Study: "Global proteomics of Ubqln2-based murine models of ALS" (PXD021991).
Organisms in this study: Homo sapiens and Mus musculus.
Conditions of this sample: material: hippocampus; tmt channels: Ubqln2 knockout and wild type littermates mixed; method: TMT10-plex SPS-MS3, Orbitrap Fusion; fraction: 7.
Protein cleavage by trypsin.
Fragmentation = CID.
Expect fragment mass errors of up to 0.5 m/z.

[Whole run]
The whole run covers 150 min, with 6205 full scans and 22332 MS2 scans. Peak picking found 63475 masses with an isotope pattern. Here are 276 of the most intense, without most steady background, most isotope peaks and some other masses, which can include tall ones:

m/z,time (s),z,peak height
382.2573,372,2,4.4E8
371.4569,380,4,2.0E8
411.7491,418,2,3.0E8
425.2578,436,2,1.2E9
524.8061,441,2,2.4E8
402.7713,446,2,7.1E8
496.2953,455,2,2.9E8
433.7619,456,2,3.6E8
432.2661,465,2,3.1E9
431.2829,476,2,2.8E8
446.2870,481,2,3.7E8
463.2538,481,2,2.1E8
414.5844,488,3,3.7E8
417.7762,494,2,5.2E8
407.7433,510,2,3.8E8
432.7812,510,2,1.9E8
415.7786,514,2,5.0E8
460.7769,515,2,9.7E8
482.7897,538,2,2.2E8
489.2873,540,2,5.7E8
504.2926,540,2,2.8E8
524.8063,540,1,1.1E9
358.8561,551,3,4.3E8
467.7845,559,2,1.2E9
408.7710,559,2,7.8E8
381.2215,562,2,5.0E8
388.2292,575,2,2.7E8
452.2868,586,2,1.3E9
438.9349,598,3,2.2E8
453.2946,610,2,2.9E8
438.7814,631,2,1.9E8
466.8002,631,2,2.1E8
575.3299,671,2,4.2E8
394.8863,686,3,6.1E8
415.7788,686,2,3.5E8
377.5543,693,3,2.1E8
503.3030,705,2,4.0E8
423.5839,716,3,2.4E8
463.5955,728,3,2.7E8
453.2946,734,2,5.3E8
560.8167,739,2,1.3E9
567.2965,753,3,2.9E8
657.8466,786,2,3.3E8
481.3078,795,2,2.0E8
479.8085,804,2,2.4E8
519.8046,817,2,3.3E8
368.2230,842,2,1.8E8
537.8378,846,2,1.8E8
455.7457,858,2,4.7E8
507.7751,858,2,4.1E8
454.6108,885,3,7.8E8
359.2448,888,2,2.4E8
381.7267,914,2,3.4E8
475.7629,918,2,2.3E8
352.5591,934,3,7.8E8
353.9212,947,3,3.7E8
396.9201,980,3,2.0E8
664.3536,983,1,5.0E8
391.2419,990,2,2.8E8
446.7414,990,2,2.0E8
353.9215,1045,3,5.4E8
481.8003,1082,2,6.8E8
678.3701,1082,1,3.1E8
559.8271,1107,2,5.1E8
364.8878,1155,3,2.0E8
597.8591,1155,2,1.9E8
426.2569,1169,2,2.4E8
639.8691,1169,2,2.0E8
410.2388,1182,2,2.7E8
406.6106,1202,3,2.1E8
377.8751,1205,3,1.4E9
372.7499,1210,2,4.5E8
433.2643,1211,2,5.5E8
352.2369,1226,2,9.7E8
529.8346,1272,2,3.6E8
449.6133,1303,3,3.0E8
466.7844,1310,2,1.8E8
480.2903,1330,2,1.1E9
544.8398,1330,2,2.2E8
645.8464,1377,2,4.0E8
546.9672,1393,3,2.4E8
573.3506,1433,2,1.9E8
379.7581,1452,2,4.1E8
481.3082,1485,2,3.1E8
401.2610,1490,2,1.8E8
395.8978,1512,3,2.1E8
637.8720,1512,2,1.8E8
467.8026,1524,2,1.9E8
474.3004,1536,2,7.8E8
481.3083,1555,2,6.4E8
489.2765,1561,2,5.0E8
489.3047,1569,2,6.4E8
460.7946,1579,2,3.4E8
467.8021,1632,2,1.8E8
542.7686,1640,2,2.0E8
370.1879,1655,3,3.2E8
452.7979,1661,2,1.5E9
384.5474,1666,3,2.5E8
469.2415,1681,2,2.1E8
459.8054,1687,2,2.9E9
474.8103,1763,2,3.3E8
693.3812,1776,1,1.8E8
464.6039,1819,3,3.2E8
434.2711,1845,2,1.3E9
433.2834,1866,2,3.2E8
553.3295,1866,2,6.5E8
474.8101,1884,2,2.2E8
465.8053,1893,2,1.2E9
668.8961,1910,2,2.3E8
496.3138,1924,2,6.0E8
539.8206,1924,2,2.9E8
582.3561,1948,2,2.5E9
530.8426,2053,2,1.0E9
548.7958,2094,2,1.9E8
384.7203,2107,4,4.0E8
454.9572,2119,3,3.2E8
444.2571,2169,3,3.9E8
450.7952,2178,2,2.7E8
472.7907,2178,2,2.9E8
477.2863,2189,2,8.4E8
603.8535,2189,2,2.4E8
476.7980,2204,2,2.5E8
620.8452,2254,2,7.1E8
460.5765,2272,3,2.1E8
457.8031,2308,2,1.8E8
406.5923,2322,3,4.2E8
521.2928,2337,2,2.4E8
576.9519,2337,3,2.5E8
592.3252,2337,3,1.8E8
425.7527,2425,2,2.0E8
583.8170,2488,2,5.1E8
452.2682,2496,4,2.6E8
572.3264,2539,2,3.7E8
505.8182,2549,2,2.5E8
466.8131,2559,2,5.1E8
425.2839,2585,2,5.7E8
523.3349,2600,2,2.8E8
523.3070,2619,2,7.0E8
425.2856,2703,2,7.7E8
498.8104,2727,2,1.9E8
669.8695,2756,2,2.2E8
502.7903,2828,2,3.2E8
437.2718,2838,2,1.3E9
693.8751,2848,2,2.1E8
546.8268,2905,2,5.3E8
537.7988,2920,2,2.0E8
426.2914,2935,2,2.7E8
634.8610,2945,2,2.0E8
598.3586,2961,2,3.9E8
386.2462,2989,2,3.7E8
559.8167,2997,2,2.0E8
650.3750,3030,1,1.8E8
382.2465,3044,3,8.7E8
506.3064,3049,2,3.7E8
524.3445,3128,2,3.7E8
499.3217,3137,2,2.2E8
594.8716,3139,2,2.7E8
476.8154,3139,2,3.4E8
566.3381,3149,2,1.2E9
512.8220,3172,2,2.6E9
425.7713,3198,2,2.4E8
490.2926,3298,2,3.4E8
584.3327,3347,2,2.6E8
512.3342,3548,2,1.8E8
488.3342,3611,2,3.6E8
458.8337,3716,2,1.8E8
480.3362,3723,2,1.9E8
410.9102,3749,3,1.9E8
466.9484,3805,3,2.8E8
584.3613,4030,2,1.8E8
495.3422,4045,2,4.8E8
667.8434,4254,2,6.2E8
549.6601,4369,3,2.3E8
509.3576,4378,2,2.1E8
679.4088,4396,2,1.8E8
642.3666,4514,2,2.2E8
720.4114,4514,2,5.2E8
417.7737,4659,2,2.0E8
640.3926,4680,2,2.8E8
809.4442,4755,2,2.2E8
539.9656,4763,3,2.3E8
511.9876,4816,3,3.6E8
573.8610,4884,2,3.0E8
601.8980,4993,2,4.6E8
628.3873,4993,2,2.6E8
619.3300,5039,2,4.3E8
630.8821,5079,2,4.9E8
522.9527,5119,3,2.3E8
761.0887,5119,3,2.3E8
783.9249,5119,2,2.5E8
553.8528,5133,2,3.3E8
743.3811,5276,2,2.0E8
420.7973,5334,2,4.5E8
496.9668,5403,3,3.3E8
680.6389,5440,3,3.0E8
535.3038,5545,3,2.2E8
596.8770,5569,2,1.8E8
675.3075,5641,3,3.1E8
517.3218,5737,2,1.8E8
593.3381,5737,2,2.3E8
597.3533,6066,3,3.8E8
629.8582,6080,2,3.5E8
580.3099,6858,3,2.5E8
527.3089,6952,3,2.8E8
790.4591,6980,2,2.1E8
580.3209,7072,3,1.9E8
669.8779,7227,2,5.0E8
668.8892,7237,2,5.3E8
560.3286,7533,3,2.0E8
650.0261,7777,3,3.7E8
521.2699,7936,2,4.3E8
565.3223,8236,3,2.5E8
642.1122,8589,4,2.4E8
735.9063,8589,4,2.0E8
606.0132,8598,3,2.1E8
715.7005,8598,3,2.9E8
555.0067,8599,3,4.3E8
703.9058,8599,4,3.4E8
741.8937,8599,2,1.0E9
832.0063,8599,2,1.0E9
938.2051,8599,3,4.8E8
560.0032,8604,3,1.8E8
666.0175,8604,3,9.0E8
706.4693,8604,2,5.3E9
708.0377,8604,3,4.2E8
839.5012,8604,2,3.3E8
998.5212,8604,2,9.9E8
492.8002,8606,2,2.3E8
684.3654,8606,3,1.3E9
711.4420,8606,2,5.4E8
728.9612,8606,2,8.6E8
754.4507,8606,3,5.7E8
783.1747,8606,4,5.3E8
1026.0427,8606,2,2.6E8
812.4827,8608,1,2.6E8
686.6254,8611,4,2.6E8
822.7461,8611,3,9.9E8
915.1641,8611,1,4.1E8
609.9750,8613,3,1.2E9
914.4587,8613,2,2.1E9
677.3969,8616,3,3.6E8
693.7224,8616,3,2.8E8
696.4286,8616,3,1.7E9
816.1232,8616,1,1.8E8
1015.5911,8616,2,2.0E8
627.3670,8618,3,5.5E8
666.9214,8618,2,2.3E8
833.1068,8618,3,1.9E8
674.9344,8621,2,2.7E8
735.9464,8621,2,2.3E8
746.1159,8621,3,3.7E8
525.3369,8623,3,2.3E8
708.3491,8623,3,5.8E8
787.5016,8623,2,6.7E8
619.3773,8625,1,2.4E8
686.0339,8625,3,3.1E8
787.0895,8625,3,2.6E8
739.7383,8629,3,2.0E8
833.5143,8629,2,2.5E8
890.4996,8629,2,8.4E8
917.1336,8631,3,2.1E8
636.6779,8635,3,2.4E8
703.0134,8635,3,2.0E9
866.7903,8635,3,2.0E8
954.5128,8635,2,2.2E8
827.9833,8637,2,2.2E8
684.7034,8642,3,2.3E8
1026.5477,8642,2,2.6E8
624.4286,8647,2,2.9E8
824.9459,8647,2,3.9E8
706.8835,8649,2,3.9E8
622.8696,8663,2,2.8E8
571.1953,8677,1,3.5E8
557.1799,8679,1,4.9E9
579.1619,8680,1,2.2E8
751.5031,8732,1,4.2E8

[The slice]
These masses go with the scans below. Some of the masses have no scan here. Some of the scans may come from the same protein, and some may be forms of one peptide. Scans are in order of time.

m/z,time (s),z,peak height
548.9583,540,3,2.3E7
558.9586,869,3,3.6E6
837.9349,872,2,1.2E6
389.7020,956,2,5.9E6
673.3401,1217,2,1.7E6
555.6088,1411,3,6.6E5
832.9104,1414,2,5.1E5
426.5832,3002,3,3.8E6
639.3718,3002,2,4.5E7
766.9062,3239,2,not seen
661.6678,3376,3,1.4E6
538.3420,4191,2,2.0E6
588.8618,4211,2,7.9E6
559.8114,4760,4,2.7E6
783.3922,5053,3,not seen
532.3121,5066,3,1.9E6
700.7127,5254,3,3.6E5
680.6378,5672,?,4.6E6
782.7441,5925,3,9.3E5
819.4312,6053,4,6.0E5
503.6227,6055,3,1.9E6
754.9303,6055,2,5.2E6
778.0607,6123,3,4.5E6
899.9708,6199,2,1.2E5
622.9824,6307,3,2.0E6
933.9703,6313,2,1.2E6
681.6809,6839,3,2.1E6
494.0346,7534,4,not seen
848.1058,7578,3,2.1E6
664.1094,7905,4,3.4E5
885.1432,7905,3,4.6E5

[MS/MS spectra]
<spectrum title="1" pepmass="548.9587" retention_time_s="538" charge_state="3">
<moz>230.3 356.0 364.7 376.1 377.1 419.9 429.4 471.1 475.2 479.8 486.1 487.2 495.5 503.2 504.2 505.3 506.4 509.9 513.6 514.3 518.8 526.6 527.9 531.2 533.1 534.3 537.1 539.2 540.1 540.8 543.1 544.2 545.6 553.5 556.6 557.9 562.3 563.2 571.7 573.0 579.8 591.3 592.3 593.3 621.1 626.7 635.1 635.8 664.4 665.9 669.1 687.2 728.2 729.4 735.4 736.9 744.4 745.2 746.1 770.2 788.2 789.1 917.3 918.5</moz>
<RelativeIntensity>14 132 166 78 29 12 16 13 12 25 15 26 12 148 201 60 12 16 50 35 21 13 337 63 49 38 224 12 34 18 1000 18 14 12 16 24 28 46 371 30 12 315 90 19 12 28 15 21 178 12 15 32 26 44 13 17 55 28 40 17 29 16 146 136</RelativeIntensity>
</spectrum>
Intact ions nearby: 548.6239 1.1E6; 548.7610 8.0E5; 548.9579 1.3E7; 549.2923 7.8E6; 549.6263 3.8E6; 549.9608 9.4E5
Assignments:
y4(2+) 364.7
y1 376.1
y6(2+) 479.8
y2-NH3 487.2
b3 503.2
y2 504.2
y2 M+1 505.3
y7-H2O(2+) 514.3
b8-H2O(2+) 518.8
b8(2+) 527.9
precursor-H2O(3+) 543.1
y8(2+) or b9(2+) 571.7
y3 591.3
y3 M+1 592.3
b5 687.2
y4 728.2
b6 788.2
b6 M+1 789.1
b7 917.3
Matches:
* (tmt)-GSEPSTEHSQK(tmt), 99%

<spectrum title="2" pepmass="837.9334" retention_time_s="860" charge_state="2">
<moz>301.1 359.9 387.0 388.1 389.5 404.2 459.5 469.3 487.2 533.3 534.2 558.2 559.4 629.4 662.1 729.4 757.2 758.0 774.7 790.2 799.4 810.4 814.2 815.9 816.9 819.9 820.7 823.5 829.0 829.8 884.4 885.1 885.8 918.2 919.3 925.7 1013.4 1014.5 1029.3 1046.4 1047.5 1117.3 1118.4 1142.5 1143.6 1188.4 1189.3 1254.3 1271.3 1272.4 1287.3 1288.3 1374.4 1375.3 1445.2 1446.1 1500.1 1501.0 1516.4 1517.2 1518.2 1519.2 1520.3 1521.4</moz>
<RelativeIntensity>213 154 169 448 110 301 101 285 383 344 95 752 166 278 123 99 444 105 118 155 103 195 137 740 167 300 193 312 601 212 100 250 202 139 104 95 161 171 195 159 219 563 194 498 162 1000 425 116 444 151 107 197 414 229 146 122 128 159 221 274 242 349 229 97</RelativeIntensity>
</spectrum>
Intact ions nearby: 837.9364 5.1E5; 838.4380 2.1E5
Assignments:
b1 301.1
a2 359.9
b2 388.1
y3 404.2
y7(2+) 459.5
b3-H2O 469.3
b3 487.2
y4 533.3
y4 M+1 534.2
b4 558.2
b4 M+1 559.4
b5 629.4
y5 662.1
b6 757.2
y6 790.2
precursor-H2O(2+) 829.0
y7 918.2
y7 M+1 919.3
b8 1013.4
y8-NH3 1029.3
y8 1046.4
y9 1117.3
y9 M+1 1118.4
b9 1142.5
b9 M+1 1143.6
y10 1188.4
y10 M+1 1189.3
b10 1271.3
b10 M+1 1272.4
y11 1287.3
y12 1374.4
y12 M+1 1375.3
Matches:
* (tmt)-ASVAAQQQEETQR, 99%

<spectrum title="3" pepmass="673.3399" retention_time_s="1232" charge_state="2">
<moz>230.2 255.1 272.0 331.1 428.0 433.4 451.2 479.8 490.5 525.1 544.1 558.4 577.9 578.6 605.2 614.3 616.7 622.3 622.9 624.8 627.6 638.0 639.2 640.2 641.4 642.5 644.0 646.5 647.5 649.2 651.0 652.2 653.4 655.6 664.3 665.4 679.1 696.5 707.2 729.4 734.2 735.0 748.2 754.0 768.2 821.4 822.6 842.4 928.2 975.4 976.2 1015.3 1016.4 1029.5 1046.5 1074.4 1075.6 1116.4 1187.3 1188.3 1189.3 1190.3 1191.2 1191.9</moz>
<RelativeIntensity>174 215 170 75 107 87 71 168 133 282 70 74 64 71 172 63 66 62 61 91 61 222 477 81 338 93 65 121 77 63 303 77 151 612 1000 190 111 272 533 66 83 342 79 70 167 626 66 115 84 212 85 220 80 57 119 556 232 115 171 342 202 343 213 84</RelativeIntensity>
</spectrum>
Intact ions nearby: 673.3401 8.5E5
Assignments:
y2-NH3 255.1
y2 272.0
b1 331.1
y5 525.1
y6-NH3 622.3
y6 639.2
y6 M+1 640.2
precursor-H2O(2+) 664.3
b4 707.2
y7 768.2
b5 821.4
b7 975.4
b7 M+1 976.2
y9 1015.3
y9 M+1 1016.4
b8 1074.4
Matches:
* (tmt)-TSC(cam)ENPGVPR, 99%

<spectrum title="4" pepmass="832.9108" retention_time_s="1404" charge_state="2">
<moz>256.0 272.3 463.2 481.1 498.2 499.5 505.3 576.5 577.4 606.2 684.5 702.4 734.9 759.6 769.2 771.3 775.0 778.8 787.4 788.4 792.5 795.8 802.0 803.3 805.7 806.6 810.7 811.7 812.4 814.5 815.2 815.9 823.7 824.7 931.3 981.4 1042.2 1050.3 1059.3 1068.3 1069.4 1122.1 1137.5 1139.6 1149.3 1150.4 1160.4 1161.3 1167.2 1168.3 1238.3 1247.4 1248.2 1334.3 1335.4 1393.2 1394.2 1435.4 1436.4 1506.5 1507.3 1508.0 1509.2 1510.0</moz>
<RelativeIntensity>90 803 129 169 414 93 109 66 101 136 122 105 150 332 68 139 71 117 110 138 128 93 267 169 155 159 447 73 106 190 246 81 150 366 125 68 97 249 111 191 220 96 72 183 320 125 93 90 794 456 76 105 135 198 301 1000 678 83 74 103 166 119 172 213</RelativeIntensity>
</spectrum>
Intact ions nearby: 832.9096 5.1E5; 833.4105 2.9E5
Assignments:
y2 272.3
y4-NH3 481.1
y4 498.2
b3 505.3
b4 606.2
y7 771.3
precursor-H2O(2+) 823.7
precursor-NH3(2+) 824.7
y8 931.3
b7 981.4
b8-H2O 1050.3
y9 1059.3
b8 1068.3
b9-H2O 1149.3
b9-H2O M+1 1150.4
y10 1160.4
b9 1167.2
b9 M+1 1168.3
y11 1247.4
y12 1334.3
b11 1393.2
b11 M+1 1394.2
Matches:
* (tmt)-TSSTQC(cam)SSVPEPR, 99%

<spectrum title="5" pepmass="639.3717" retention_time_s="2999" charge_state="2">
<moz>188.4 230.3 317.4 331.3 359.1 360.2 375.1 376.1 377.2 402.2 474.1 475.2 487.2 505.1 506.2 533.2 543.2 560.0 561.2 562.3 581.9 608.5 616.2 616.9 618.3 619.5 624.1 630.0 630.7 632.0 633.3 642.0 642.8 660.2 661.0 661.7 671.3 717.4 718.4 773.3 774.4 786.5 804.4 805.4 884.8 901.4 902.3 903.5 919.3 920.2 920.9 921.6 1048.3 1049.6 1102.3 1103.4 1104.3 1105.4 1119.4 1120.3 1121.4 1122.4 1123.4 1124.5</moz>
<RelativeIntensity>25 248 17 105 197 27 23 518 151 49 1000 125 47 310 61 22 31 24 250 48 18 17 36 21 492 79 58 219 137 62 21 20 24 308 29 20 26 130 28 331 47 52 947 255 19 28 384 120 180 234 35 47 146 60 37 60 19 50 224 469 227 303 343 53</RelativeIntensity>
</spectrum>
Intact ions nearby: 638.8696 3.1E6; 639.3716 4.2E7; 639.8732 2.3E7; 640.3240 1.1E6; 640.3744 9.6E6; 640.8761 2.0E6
Assignments:
b1 359.1
b1 M+1 360.2
y1 376.1
y1 M+1 377.2
b2 474.1
b2 M+1 475.2
y2-H2O 487.2
y2 505.1
y2 M+1 506.2
a3 533.2
b3-H2O 543.2
b3 561.2
b3 M+1 562.3
y3 618.3
b4 660.2
b4 M+1 661.0
y4 717.4
y4 M+1 718.4
b5 773.3
b5 M+1 774.4
y5-H2O 786.5
y5 804.4
y5 M+1 805.4
y6-H2O 901.4
b6 902.3
b6 M+1 903.5
y6 919.3
Matches:
* (tmt)-EDSVIEK(tmt), 95%

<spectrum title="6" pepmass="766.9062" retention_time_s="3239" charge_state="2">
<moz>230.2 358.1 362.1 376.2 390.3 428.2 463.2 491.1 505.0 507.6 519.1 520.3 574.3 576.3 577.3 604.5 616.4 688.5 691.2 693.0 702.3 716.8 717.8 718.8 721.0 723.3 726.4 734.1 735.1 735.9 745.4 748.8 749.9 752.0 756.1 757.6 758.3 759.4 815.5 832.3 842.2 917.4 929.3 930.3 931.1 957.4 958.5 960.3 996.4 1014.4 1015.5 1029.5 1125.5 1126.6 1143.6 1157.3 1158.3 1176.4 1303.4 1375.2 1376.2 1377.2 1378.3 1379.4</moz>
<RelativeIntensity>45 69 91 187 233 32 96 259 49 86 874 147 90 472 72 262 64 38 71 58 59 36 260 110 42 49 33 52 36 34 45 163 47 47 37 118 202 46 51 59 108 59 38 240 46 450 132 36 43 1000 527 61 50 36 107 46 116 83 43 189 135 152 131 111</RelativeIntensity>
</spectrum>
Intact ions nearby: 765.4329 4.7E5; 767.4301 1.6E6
Assignments:
y1-H2O 358.1
a1 362.1
y1 376.2
b1 390.3
y2 463.2
a2 491.1
y7(2+) 507.6
b2 519.1
y3 576.3
y3 M+1 577.3
b3 616.4
y4 691.2
precursor-H2O(2+) 757.6
b5 842.2
y6 917.4
a6 929.3
b6 957.4
b6 M+1 958.5
y7-H2O 996.4
y7 1014.4
y7 M+1 1015.5
y8-H2O 1125.5
y8 1143.6
b8 1157.3
Matches:
* (tmt)-C(cam)EPPEDISK(tmt), 99%

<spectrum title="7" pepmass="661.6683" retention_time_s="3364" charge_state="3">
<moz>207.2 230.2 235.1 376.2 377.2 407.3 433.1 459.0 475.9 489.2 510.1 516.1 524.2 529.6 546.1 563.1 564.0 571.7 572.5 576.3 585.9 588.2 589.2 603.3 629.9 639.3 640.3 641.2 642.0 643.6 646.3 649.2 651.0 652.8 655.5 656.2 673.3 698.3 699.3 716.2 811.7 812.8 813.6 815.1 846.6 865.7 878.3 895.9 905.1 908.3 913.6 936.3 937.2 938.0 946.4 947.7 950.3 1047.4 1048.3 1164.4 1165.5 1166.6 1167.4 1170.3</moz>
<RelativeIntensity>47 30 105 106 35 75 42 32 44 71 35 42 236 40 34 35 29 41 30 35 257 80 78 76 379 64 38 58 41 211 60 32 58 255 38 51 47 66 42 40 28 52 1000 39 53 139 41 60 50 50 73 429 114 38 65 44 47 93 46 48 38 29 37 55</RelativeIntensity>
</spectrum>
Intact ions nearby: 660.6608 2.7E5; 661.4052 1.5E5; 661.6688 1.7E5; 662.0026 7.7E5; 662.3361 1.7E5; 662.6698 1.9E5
Assignments:
y8(2+) 475.9
y4 489.2
y9(2+) 524.2
b3 546.1
b9(2+) 585.9
y12-H2O(2+) 652.8
y6 716.2
y7 813.6
b15(2+) 905.1
b7 936.3
b7 M+1 937.2
y8 950.3
y9 1047.4
y9 M+1 1048.3
Matches:
* (tmt)-DNSDFGAPHPQVQSVR, 99%

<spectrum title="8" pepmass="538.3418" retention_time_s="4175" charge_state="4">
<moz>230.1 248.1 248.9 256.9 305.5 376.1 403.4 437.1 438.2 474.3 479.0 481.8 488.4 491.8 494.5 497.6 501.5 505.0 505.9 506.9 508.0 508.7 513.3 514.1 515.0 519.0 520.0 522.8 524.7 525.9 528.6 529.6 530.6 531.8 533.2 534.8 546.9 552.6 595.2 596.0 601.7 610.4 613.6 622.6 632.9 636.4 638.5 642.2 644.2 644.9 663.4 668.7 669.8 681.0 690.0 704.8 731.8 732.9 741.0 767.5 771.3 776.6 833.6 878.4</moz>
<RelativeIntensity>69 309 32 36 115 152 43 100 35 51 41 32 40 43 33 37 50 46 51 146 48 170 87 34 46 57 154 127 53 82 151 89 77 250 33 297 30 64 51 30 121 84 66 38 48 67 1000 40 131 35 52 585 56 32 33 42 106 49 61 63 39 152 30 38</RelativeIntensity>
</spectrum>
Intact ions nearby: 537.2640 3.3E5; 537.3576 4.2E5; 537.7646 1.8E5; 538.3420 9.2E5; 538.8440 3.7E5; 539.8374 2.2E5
Assignments: no assignments
Matches: unknown

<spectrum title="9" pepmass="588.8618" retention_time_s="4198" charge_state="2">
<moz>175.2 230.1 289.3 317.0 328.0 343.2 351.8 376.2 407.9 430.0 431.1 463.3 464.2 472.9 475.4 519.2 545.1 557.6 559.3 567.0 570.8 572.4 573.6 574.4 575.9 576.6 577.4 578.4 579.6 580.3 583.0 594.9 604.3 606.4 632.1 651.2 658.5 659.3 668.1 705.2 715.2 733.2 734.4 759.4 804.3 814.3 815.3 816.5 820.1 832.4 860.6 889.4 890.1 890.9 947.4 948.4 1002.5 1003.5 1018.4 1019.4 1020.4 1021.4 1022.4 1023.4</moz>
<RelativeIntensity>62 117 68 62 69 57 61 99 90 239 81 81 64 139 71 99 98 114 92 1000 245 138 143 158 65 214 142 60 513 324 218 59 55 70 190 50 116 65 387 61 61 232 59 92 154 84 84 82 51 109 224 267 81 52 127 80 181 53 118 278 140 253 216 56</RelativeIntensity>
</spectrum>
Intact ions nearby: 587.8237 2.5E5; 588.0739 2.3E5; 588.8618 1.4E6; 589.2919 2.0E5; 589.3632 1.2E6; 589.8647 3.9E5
Assignments:
y1 175.2
b1 317.0
y3-NH3 328.0
b3 519.2
y5 545.1
precursor-H2O(2+) 579.6
a4 604.3
b4 632.1
y6 658.5
y6 M+1 659.3
b5-H2O 715.2
b5 733.2
b5 M+1 734.4
y7 759.4
b6-H2O 814.3
b6 832.4
y8 860.6
b7 889.4
b8 1002.5
b8 M+1 1003.5
Matches:
* (tmt)-STTITVGLR, 99%

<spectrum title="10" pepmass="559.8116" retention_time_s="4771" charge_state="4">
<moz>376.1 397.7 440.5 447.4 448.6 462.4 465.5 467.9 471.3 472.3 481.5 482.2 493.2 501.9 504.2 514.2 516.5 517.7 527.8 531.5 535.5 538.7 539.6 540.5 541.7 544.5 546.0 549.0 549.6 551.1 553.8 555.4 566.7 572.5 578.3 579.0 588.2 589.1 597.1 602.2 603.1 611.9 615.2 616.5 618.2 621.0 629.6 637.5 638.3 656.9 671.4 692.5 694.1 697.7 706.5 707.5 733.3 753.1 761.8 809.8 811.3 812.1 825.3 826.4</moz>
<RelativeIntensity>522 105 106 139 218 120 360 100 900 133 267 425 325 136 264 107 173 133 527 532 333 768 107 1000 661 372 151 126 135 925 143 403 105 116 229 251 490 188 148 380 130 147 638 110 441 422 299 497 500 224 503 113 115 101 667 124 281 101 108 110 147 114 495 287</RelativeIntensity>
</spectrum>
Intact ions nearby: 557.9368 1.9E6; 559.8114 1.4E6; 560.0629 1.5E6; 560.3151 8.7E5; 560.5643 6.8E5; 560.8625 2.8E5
Assignments:
y1 376.1
y2 504.2
b3 514.2
b8(2+) 531.5
precursor-H2O(4+) 555.4
b9(2+) 566.7
y8(2+) 588.2
b10(2+) 602.2
b4 615.2
y3 618.2
y10(2+) 706.5
y4 733.3
b13(2+) 809.8
y12(2+) 811.3
b6 825.3
b6 M+1 826.4
Matches:
* (tmt)-NGLTPLHVAAHYDNQK(tmt), 99%

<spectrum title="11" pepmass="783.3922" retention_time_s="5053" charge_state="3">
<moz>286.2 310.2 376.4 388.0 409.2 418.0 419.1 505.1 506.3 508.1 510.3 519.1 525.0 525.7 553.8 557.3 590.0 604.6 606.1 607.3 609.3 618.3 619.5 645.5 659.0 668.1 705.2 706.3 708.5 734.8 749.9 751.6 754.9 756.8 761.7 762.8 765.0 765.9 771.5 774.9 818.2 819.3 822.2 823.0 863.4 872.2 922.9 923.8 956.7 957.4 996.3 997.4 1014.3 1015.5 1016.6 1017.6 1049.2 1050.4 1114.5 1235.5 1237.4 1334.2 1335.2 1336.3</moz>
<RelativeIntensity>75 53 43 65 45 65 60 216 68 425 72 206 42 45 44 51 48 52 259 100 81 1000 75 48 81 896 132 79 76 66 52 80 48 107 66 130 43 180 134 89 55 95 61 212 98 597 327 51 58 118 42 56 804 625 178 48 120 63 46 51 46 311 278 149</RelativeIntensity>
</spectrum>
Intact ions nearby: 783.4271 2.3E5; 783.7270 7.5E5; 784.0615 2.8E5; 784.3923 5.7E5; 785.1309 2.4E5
Assignments:
y3 418.0
y4 or b2 505.1
y9(2+) 508.1
y10(2+) 557.3
y5 606.1
y5 M+1 607.3
b10-H2O(2+) 609.3
b10(2+) 618.3
b11-H2O(2+) 659.0
b11(2+) 668.1
y6 705.2
y6 M+1 706.3
b13-H2O(2+) 756.8
b13(2+) 765.9
y7 818.2
b14(2+) 822.2
b6 863.4
b15(2+) 872.2
y18(2+) or b16(2+) 922.9
y9-NH3 997.4
y9 1014.3
y9 M+1 1015.5
b8 1049.2
b8 M+1 1050.4
b10 1235.5
b11 1334.2
b11 M+1 1335.2
Matches:
* (tmt)-QM(ox)AGTEGEGEVPVLVTSENR, 99%

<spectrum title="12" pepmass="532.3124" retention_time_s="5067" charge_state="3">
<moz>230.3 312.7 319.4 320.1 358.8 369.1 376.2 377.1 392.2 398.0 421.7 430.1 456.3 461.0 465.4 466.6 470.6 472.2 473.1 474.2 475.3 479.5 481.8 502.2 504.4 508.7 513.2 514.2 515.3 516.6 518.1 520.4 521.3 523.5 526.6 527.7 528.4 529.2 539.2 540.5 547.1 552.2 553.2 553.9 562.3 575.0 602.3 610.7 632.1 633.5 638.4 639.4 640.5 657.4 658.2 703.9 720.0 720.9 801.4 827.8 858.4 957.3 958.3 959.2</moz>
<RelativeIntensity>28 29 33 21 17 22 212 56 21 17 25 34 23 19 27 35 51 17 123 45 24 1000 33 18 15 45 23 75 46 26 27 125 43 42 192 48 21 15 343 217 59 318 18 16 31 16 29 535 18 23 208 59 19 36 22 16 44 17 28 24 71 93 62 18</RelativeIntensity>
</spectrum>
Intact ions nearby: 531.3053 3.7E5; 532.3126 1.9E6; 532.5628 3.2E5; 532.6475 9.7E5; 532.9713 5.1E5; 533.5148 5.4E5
Assignments:
y1 376.2
y1 M+1 377.1
b8(2+) 479.5
precursor-H2O(3+) 526.6
y2 539.2
y8(2+) 562.3
b10(2+) 610.7
y3 638.4
y3 M+1 639.4
b6 801.4
b7 858.4
b8 957.3
b8 M+1 958.3
Matches:
* (tmt)-AGNESLGVVYK(tmt), 75%
* (tmt)-GELSQNVVYK(tmt), 20%
The evidence is split between these peptides.

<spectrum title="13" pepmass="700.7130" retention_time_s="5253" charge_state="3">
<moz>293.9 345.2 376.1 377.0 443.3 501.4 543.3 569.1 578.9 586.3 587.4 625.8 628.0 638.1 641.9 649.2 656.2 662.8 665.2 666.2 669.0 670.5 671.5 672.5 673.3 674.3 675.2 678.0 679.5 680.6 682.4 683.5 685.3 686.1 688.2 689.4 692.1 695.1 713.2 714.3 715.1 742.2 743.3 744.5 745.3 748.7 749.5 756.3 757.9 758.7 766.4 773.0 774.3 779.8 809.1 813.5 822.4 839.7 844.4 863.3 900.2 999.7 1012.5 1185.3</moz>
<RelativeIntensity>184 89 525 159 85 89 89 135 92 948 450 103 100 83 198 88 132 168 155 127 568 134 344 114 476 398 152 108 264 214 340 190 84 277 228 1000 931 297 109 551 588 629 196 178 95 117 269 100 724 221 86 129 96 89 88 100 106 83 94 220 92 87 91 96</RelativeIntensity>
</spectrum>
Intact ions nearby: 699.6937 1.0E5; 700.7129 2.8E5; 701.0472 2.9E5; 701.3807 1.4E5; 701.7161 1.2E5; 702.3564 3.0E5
Assignments:
y3(2+) 293.9
y1 376.1
y1 M+1 377.0
b3 543.3
y3 586.3
y3 M+1 587.4
b4 671.5
b4 M+1 672.5
y4 673.3
b11(2+) 714.3
y11(2+) 715.1
b5 742.2
b5 M+1 743.3
b12(2+) 757.9
y12(2+) 779.8
b6-NH3 822.4
Matches:
* (tmt)-EAIQAPSEENESPLK(tmt), 99%

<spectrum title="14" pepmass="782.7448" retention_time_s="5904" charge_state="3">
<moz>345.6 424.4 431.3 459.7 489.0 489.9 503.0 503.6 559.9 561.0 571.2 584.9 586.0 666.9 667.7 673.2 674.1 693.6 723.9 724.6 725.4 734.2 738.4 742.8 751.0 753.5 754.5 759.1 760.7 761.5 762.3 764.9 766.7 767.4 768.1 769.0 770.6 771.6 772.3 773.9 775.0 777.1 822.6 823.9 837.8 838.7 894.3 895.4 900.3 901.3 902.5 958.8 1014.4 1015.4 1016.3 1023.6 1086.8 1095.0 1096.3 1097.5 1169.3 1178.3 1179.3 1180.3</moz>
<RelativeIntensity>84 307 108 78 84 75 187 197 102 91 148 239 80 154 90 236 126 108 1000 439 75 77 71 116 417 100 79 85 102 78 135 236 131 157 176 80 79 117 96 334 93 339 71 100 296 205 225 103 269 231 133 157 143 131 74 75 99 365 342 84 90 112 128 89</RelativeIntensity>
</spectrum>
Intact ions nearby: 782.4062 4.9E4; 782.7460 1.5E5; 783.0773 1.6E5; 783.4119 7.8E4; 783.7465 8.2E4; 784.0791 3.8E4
Assignments:
b3(2+) 424.4
y3 431.3
b4(2+) 459.7
b5(2+) 503.6
b6(2+) 584.9
b7(2+) 666.9
y5 673.2
y5 M+1 674.1
b8(2+) 723.9
precursor-H2O(3+) 777.1
b10(2+) 837.8
b11(2+) 894.3
b12(2+) 958.8
b14(2+) 1086.8
Matches:
* (tmt)-K(tmt)MEASYYDNIIEQQR, 99%

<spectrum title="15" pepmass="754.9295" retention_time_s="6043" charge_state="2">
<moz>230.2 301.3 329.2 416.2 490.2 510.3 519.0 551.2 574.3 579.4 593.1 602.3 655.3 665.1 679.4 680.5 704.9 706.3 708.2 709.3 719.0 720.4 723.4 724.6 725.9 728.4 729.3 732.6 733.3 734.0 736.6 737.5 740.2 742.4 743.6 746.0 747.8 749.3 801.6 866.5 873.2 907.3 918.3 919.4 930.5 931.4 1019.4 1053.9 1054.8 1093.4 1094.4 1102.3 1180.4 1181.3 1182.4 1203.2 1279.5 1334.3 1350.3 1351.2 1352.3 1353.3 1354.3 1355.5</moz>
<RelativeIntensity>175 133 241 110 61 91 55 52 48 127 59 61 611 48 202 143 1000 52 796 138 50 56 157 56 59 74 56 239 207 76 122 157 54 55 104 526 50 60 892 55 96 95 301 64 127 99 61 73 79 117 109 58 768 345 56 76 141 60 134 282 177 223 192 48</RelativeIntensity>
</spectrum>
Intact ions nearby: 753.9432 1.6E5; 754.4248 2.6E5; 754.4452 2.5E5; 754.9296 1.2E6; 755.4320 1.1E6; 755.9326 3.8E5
Assignments:
a1 301.3
b1 329.2
b2 416.2
y4 490.2
a3 551.2
y5-NH3 574.3
b3 579.4
b4 708.2
b4 M+1 709.3
precursor-H2O(2+) 746.0
y7 801.6
b6 918.3
b6 M+1 919.4
y8 930.5
b7 1019.4
y9 1093.4
y10 1180.4
y10 M+1 1181.3
Matches:
* (tmt)-VSYEPITTTLR, 99%

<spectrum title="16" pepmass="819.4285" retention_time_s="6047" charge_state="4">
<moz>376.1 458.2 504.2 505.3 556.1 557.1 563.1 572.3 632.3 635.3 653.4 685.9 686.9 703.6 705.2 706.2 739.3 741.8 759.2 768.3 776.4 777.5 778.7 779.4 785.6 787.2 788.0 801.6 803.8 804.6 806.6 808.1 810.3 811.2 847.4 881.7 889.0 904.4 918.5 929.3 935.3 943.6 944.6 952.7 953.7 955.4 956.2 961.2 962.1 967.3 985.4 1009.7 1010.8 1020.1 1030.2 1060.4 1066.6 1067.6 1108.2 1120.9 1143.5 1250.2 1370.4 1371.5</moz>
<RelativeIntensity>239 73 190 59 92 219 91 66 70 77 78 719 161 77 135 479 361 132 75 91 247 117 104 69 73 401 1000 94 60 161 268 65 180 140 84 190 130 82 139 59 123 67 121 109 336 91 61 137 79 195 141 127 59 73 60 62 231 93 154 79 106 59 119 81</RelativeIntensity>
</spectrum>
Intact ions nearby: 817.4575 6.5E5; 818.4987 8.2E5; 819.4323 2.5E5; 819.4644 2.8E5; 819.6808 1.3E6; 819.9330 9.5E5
Assignments:
y1 376.1
y2 504.2
y2 M+1 505.3
b4 556.1
y3 632.3
y11(2+) 653.4
b12(2+) 685.9
y5 776.4
y5 M+1 777.5
b7-H2O 810.3
y15(2+) 889.0
y6 904.4
b16(2+) 935.3
y16(2+) 952.7
b17(2+) 985.4
y17(2+) 1009.7
b18-H2O(2+) 1020.1
y18(2+) 1066.6
b10 1143.5
b23(2+) 1250.2
Matches:
* (tmt)-VGGLQGSDSLNIQQNQTSGGSLQGSQQK(tmt), 99%

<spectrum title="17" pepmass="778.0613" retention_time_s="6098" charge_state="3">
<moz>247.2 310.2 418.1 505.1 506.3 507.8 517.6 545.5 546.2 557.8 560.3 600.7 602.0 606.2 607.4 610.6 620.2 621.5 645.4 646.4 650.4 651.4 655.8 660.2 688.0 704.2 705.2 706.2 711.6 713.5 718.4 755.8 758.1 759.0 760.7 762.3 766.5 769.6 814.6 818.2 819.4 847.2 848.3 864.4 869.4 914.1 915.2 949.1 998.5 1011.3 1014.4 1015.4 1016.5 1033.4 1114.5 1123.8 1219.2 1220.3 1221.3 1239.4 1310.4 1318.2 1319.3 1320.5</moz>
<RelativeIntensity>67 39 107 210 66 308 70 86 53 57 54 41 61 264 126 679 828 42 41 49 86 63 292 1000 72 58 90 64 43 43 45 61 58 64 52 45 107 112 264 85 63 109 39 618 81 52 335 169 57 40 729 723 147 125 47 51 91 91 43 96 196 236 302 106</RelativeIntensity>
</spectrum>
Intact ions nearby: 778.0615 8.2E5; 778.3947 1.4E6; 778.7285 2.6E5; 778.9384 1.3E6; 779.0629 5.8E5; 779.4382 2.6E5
Against scan 11, the neutral mass is about 15.99 Da lighter. Shared peaks include scan 11's y3, y5, y6, y7, y9 and y9(2+). Shifted by that mass, divided by the ion's charge: scan 11's b6 to 847.2, b8 to 1033.4, b10 to 1219.2, b10(2+) to 610.6, b11 to 1318.2.
Assignments:
y3 418.1
y4 505.1
y9(2+) 507.8
b3 560.3
y5 606.2
b10(2+) 610.6
y12(2+) 650.4
b11(2+) 660.2
y6 705.2
b5 718.4
b14(2+) 814.6
y7 818.2
b6 847.2
b6 M+1 848.3
b15(2+) 864.4
b17-H2O(2+) 949.1
y9 1014.4
b8 1033.4
b10 1219.2
b11 1318.2
Matches:
* (tmt)-QMAGTEGEGEVPVLVTSENR, 99%

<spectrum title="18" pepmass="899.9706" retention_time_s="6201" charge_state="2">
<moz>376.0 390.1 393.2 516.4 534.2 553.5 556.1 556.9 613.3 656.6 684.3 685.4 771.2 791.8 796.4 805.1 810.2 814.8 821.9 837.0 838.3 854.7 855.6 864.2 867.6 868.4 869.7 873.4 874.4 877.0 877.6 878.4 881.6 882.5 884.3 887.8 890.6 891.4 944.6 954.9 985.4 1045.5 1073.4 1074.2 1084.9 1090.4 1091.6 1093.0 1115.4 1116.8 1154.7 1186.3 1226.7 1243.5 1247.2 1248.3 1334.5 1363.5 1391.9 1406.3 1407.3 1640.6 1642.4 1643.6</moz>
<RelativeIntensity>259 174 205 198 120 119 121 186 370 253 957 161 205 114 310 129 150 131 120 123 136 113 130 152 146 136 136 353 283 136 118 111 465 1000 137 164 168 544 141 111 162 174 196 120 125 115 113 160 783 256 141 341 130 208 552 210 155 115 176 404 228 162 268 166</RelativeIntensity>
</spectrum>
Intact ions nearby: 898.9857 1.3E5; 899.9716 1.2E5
Assignments:
b1 393.2
y5 516.4
b2 556.1
y6 613.3
b3 684.3
b3 M+1 685.4
y8-NH3 838.3
b5 944.6
b6 1073.4
b6 M+1 1074.2
y10 1115.4
b7 1186.3
y11 1243.5
y12 1406.3
y12 M+1 1407.3
Matches:
* (tmt)-YYQPYEIPAVNGR, 99%

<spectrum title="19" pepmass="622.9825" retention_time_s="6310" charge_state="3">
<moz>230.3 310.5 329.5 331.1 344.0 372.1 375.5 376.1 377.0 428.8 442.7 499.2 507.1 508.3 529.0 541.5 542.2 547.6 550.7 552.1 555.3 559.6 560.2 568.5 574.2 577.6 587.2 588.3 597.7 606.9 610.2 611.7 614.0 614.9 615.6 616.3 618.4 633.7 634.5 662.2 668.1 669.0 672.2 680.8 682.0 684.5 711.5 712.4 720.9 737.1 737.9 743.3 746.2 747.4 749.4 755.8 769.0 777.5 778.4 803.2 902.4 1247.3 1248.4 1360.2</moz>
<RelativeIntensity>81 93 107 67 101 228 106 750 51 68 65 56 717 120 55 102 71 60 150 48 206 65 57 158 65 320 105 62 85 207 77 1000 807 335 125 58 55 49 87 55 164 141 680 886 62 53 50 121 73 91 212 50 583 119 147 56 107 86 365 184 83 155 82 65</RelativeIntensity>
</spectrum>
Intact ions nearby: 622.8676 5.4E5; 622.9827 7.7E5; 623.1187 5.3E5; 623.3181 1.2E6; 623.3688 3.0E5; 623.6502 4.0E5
Assignments:
y3(2+) 310.5
b3 331.1
y1 376.1
y1 M+1 377.0
y2 507.1
y2 M+1 508.3
b5-NH3 529.0
b10-H2O(2+) 550.7
b10(2+) 559.6
b12(2+) 680.8
b13-H2O(2+) 737.1
b13(2+) 746.2
y4 749.4
y11(2+) 769.0
b11 1247.3
b11 M+1 1248.4
Matches:
* (ac)-SNSNTTQETLEIMK(tmt), 90%

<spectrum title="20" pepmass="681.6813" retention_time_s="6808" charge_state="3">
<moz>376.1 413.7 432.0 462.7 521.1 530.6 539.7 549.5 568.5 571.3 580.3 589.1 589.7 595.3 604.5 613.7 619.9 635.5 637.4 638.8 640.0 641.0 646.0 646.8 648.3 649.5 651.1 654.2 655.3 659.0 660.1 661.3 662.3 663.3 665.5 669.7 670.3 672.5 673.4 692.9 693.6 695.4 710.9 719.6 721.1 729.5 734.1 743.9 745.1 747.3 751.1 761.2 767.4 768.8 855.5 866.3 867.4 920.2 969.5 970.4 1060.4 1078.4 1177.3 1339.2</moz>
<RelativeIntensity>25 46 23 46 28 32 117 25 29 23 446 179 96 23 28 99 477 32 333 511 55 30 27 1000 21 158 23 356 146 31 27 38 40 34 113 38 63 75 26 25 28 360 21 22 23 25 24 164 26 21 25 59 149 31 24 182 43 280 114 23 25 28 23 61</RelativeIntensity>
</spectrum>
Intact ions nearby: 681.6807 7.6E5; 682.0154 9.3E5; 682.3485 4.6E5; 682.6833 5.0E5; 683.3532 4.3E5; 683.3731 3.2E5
Assignments:
b2 432.0
b8(2+) 539.7
b9-H2O(2+) 580.3
b9(2+) 589.1
b10(2+) 638.8
y6 654.2
y6 M+1 655.3
b11(2+) 695.4
b12(2+) 743.9
b5 747.3
y7 767.4
y8 866.3
y8 M+1 867.4
b15(2+) 920.2
b16(2+) 969.5
b8-H2O 1060.4
b8 1078.4
b9 1177.3
Matches:
* (tmt)-DSAMIDDTVVIPSHQVS, 99%

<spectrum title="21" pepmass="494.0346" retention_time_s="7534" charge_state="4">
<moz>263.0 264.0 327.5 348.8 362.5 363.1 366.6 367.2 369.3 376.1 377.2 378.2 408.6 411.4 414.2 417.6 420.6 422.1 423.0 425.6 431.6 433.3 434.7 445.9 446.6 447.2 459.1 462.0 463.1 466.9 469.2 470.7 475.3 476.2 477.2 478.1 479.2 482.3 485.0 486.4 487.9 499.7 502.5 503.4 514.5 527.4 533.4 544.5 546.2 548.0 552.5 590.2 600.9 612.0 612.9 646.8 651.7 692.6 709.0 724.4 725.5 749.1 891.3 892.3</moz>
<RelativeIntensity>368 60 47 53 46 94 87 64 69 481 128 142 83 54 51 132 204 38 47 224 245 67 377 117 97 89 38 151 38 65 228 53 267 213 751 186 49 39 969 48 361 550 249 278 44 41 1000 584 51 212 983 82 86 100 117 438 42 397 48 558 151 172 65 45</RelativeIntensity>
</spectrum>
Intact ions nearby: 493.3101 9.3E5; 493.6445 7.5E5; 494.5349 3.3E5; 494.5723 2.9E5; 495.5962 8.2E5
Assignments:
b1 367.2
y1 376.1
y1 M+1 377.2
b5(2+) 378.2
b6(2+) 434.7
y2 477.2
y2 M+1 478.1
b8(2+) 548.0
y3 590.2
b10(2+) 692.6
b11(2+) 749.1
Matches:
* (tmt)-HATDTILIEC(cam)LTK(tmt), 99%

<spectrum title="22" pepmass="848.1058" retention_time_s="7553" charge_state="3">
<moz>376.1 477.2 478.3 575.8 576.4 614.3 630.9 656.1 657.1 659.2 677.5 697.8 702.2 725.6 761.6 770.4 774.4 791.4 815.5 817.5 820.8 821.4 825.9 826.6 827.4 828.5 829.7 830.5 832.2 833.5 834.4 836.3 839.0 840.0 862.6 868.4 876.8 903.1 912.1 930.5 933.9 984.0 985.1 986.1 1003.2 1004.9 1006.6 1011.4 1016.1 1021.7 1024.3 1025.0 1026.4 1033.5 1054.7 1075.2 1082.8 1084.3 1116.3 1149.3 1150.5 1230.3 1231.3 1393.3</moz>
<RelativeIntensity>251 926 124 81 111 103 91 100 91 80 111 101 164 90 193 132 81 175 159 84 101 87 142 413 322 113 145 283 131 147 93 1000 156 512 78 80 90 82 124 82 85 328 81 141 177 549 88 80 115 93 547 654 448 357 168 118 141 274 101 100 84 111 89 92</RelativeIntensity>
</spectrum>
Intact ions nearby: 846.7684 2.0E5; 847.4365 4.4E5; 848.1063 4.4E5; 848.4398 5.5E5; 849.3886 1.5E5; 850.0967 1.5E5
Assignments:
y1 376.1
y2 477.2
y2 M+1 478.3
b6 702.2
b13(2+) 725.6
y12(2+) 770.4
y5-NH3 774.4
y5 791.4
b15(2+) 825.9
y13(2+) 826.6
b18(2+) 984.0
b19-H2O(2+) 1024.3
b19(2+) 1033.5
Matches:
* NQM(ox)QIASTLLNYGAETNTVTK(tmt), 99%

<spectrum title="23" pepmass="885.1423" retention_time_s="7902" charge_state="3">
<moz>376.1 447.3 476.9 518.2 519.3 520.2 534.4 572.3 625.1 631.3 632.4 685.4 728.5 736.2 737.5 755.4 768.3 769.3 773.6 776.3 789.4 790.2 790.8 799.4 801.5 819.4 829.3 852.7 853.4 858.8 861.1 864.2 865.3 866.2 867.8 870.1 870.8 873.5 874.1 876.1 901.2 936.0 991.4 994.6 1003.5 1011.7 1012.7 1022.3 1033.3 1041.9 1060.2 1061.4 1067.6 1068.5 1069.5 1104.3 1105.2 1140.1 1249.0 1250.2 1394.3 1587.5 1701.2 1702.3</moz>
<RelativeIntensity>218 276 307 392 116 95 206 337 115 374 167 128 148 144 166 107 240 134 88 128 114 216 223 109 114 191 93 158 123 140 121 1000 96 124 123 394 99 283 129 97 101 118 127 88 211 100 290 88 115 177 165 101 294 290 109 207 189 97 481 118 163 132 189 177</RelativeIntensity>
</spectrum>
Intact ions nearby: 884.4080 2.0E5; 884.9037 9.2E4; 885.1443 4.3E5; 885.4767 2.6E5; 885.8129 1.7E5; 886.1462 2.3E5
Assignments:
y1 376.1
y2 447.3
y7(2+) 476.9
y3 518.2
y3 M+1 519.3
y8(2+) 534.4
b4 572.3
y4 631.3
y4 M+1 632.4
b5 685.4
b12-H2O(2+) 728.5
b12(2+) 737.5
y5 768.3
y5 M+1 769.3
b6 799.4
y17(2+) 1041.9
y8 1067.6
b19(2+) 1104.3
Matches:
* (tmt)-GGIDINTC(cam)NQNGLN(deam)ALHLAAK(tmt), 85%
* (tmt)-GGIDINTC(cam)NQN(deam)GLNALHLAAK(tmt), 5%
Same sequence; the site is what is uncertain.

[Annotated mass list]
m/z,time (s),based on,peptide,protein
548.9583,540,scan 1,(tmt)-GSEPSTEHSQK(tmt),Ank2
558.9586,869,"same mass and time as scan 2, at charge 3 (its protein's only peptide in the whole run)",(tmt)-ASVAAQQQEETQR,Znf598 (rests on one peptide)
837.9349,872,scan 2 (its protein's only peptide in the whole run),(tmt)-ASVAAQQQEETQR,Znf598 (rests on one peptide)
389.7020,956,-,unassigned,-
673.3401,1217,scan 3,(tmt)-TSC(cam)ENPGVPR,Csmd3
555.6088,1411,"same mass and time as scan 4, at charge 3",(tmt)-TSSTQC(cam)SSVPEPR,Csmd3
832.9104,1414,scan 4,(tmt)-TSSTQC(cam)SSVPEPR,Csmd3
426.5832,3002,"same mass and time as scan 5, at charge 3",(tmt)-EDSVIEK(tmt),Letm1 (or a close relative)
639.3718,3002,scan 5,(tmt)-EDSVIEK(tmt),Letm1 (or a close relative)
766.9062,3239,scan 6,(tmt)-C(cam)EPPEDISK(tmt),Map7d2
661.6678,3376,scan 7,(tmt)-DNSDFGAPHPQVQSVR,Crybb2
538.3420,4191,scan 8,unassigned,-
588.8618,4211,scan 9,(tmt)-STTITVGLR,Ank2
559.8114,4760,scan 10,(tmt)-NGLTPLHVAAHYDNQK(tmt),Ank2
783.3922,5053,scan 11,(tmt)-QM(ox)AGTEGEGEVPVLVTSENR,Ank2
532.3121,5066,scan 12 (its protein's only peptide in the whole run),(tmt)-AGNESLGVVYK(tmt) (uncertain),"Rnf113a2, if the peptide is right (rests on one peptide)"
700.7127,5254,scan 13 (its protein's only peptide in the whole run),(tmt)-EAIQAPSEENESPLK(tmt),Znf592 (rests on one peptide)
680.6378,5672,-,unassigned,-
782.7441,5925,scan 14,(tmt)-K(tmt)MEASYYDNIIEQQR,Dock3
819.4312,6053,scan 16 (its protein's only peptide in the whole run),(tmt)-VGGLQGSDSLNIQQNQTSGGSLQGSQQK(tmt),Sp1 (rests on one peptide)
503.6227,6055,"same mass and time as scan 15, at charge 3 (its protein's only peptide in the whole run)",(tmt)-VSYEPITTTLR,Scn8a (rests on one peptide)
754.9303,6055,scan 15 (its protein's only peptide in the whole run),(tmt)-VSYEPITTTLR,Scn8a (rests on one peptide)
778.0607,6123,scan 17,(tmt)-QMAGTEGEGEVPVLVTSENR,Ank2
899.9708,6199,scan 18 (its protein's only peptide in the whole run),(tmt)-YYQPYEIPAVNGR,Macir (rests on one peptide)
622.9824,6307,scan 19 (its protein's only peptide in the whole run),(ac)-SNSNTTQETLEIMK(tmt),R3hdm2 (rests on one peptide)
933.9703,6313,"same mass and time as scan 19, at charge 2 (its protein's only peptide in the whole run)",(ac)-SNSNTTQETLEIMK(tmt),R3hdm2 (rests on one peptide)
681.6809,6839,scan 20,(tmt)-DSAMIDDTVVIPSHQVS,Ank2
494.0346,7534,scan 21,(tmt)-HATDTILIEC(cam)LTK(tmt),Ank2
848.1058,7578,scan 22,NQM(ox)QIASTLLNYGAETNTVTK(tmt),Ank2
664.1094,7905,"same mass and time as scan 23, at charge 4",(tmt)-GGIDINTC(cam)NQNGLN(deam)ALHLAAK(tmt) (site uncertain),Ank2
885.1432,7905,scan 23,(tmt)-GGIDINTC(cam)NQNGLN(deam)ALHLAAK(tmt) (site uncertain),Ank2

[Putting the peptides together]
- Scans 1, 9, 10, 11, 17, 20, 21, 22 and 23: 8 peptides of Ankyrin-2 (Ank2, Q8C8R3). These scans cover residues 53-73, 595-610, 640-660, 918-934, 2034-2042, 2262-2272, 2598-2617 and 3580-3592 of its 3898 residues.
- Scans 3 and 4: 2 peptides of CUB and sushi domain-containing protein 3 (Csmd3, Q80T79). These scans cover residues 1873-1885 and 3350-3359 of its 3707 residues.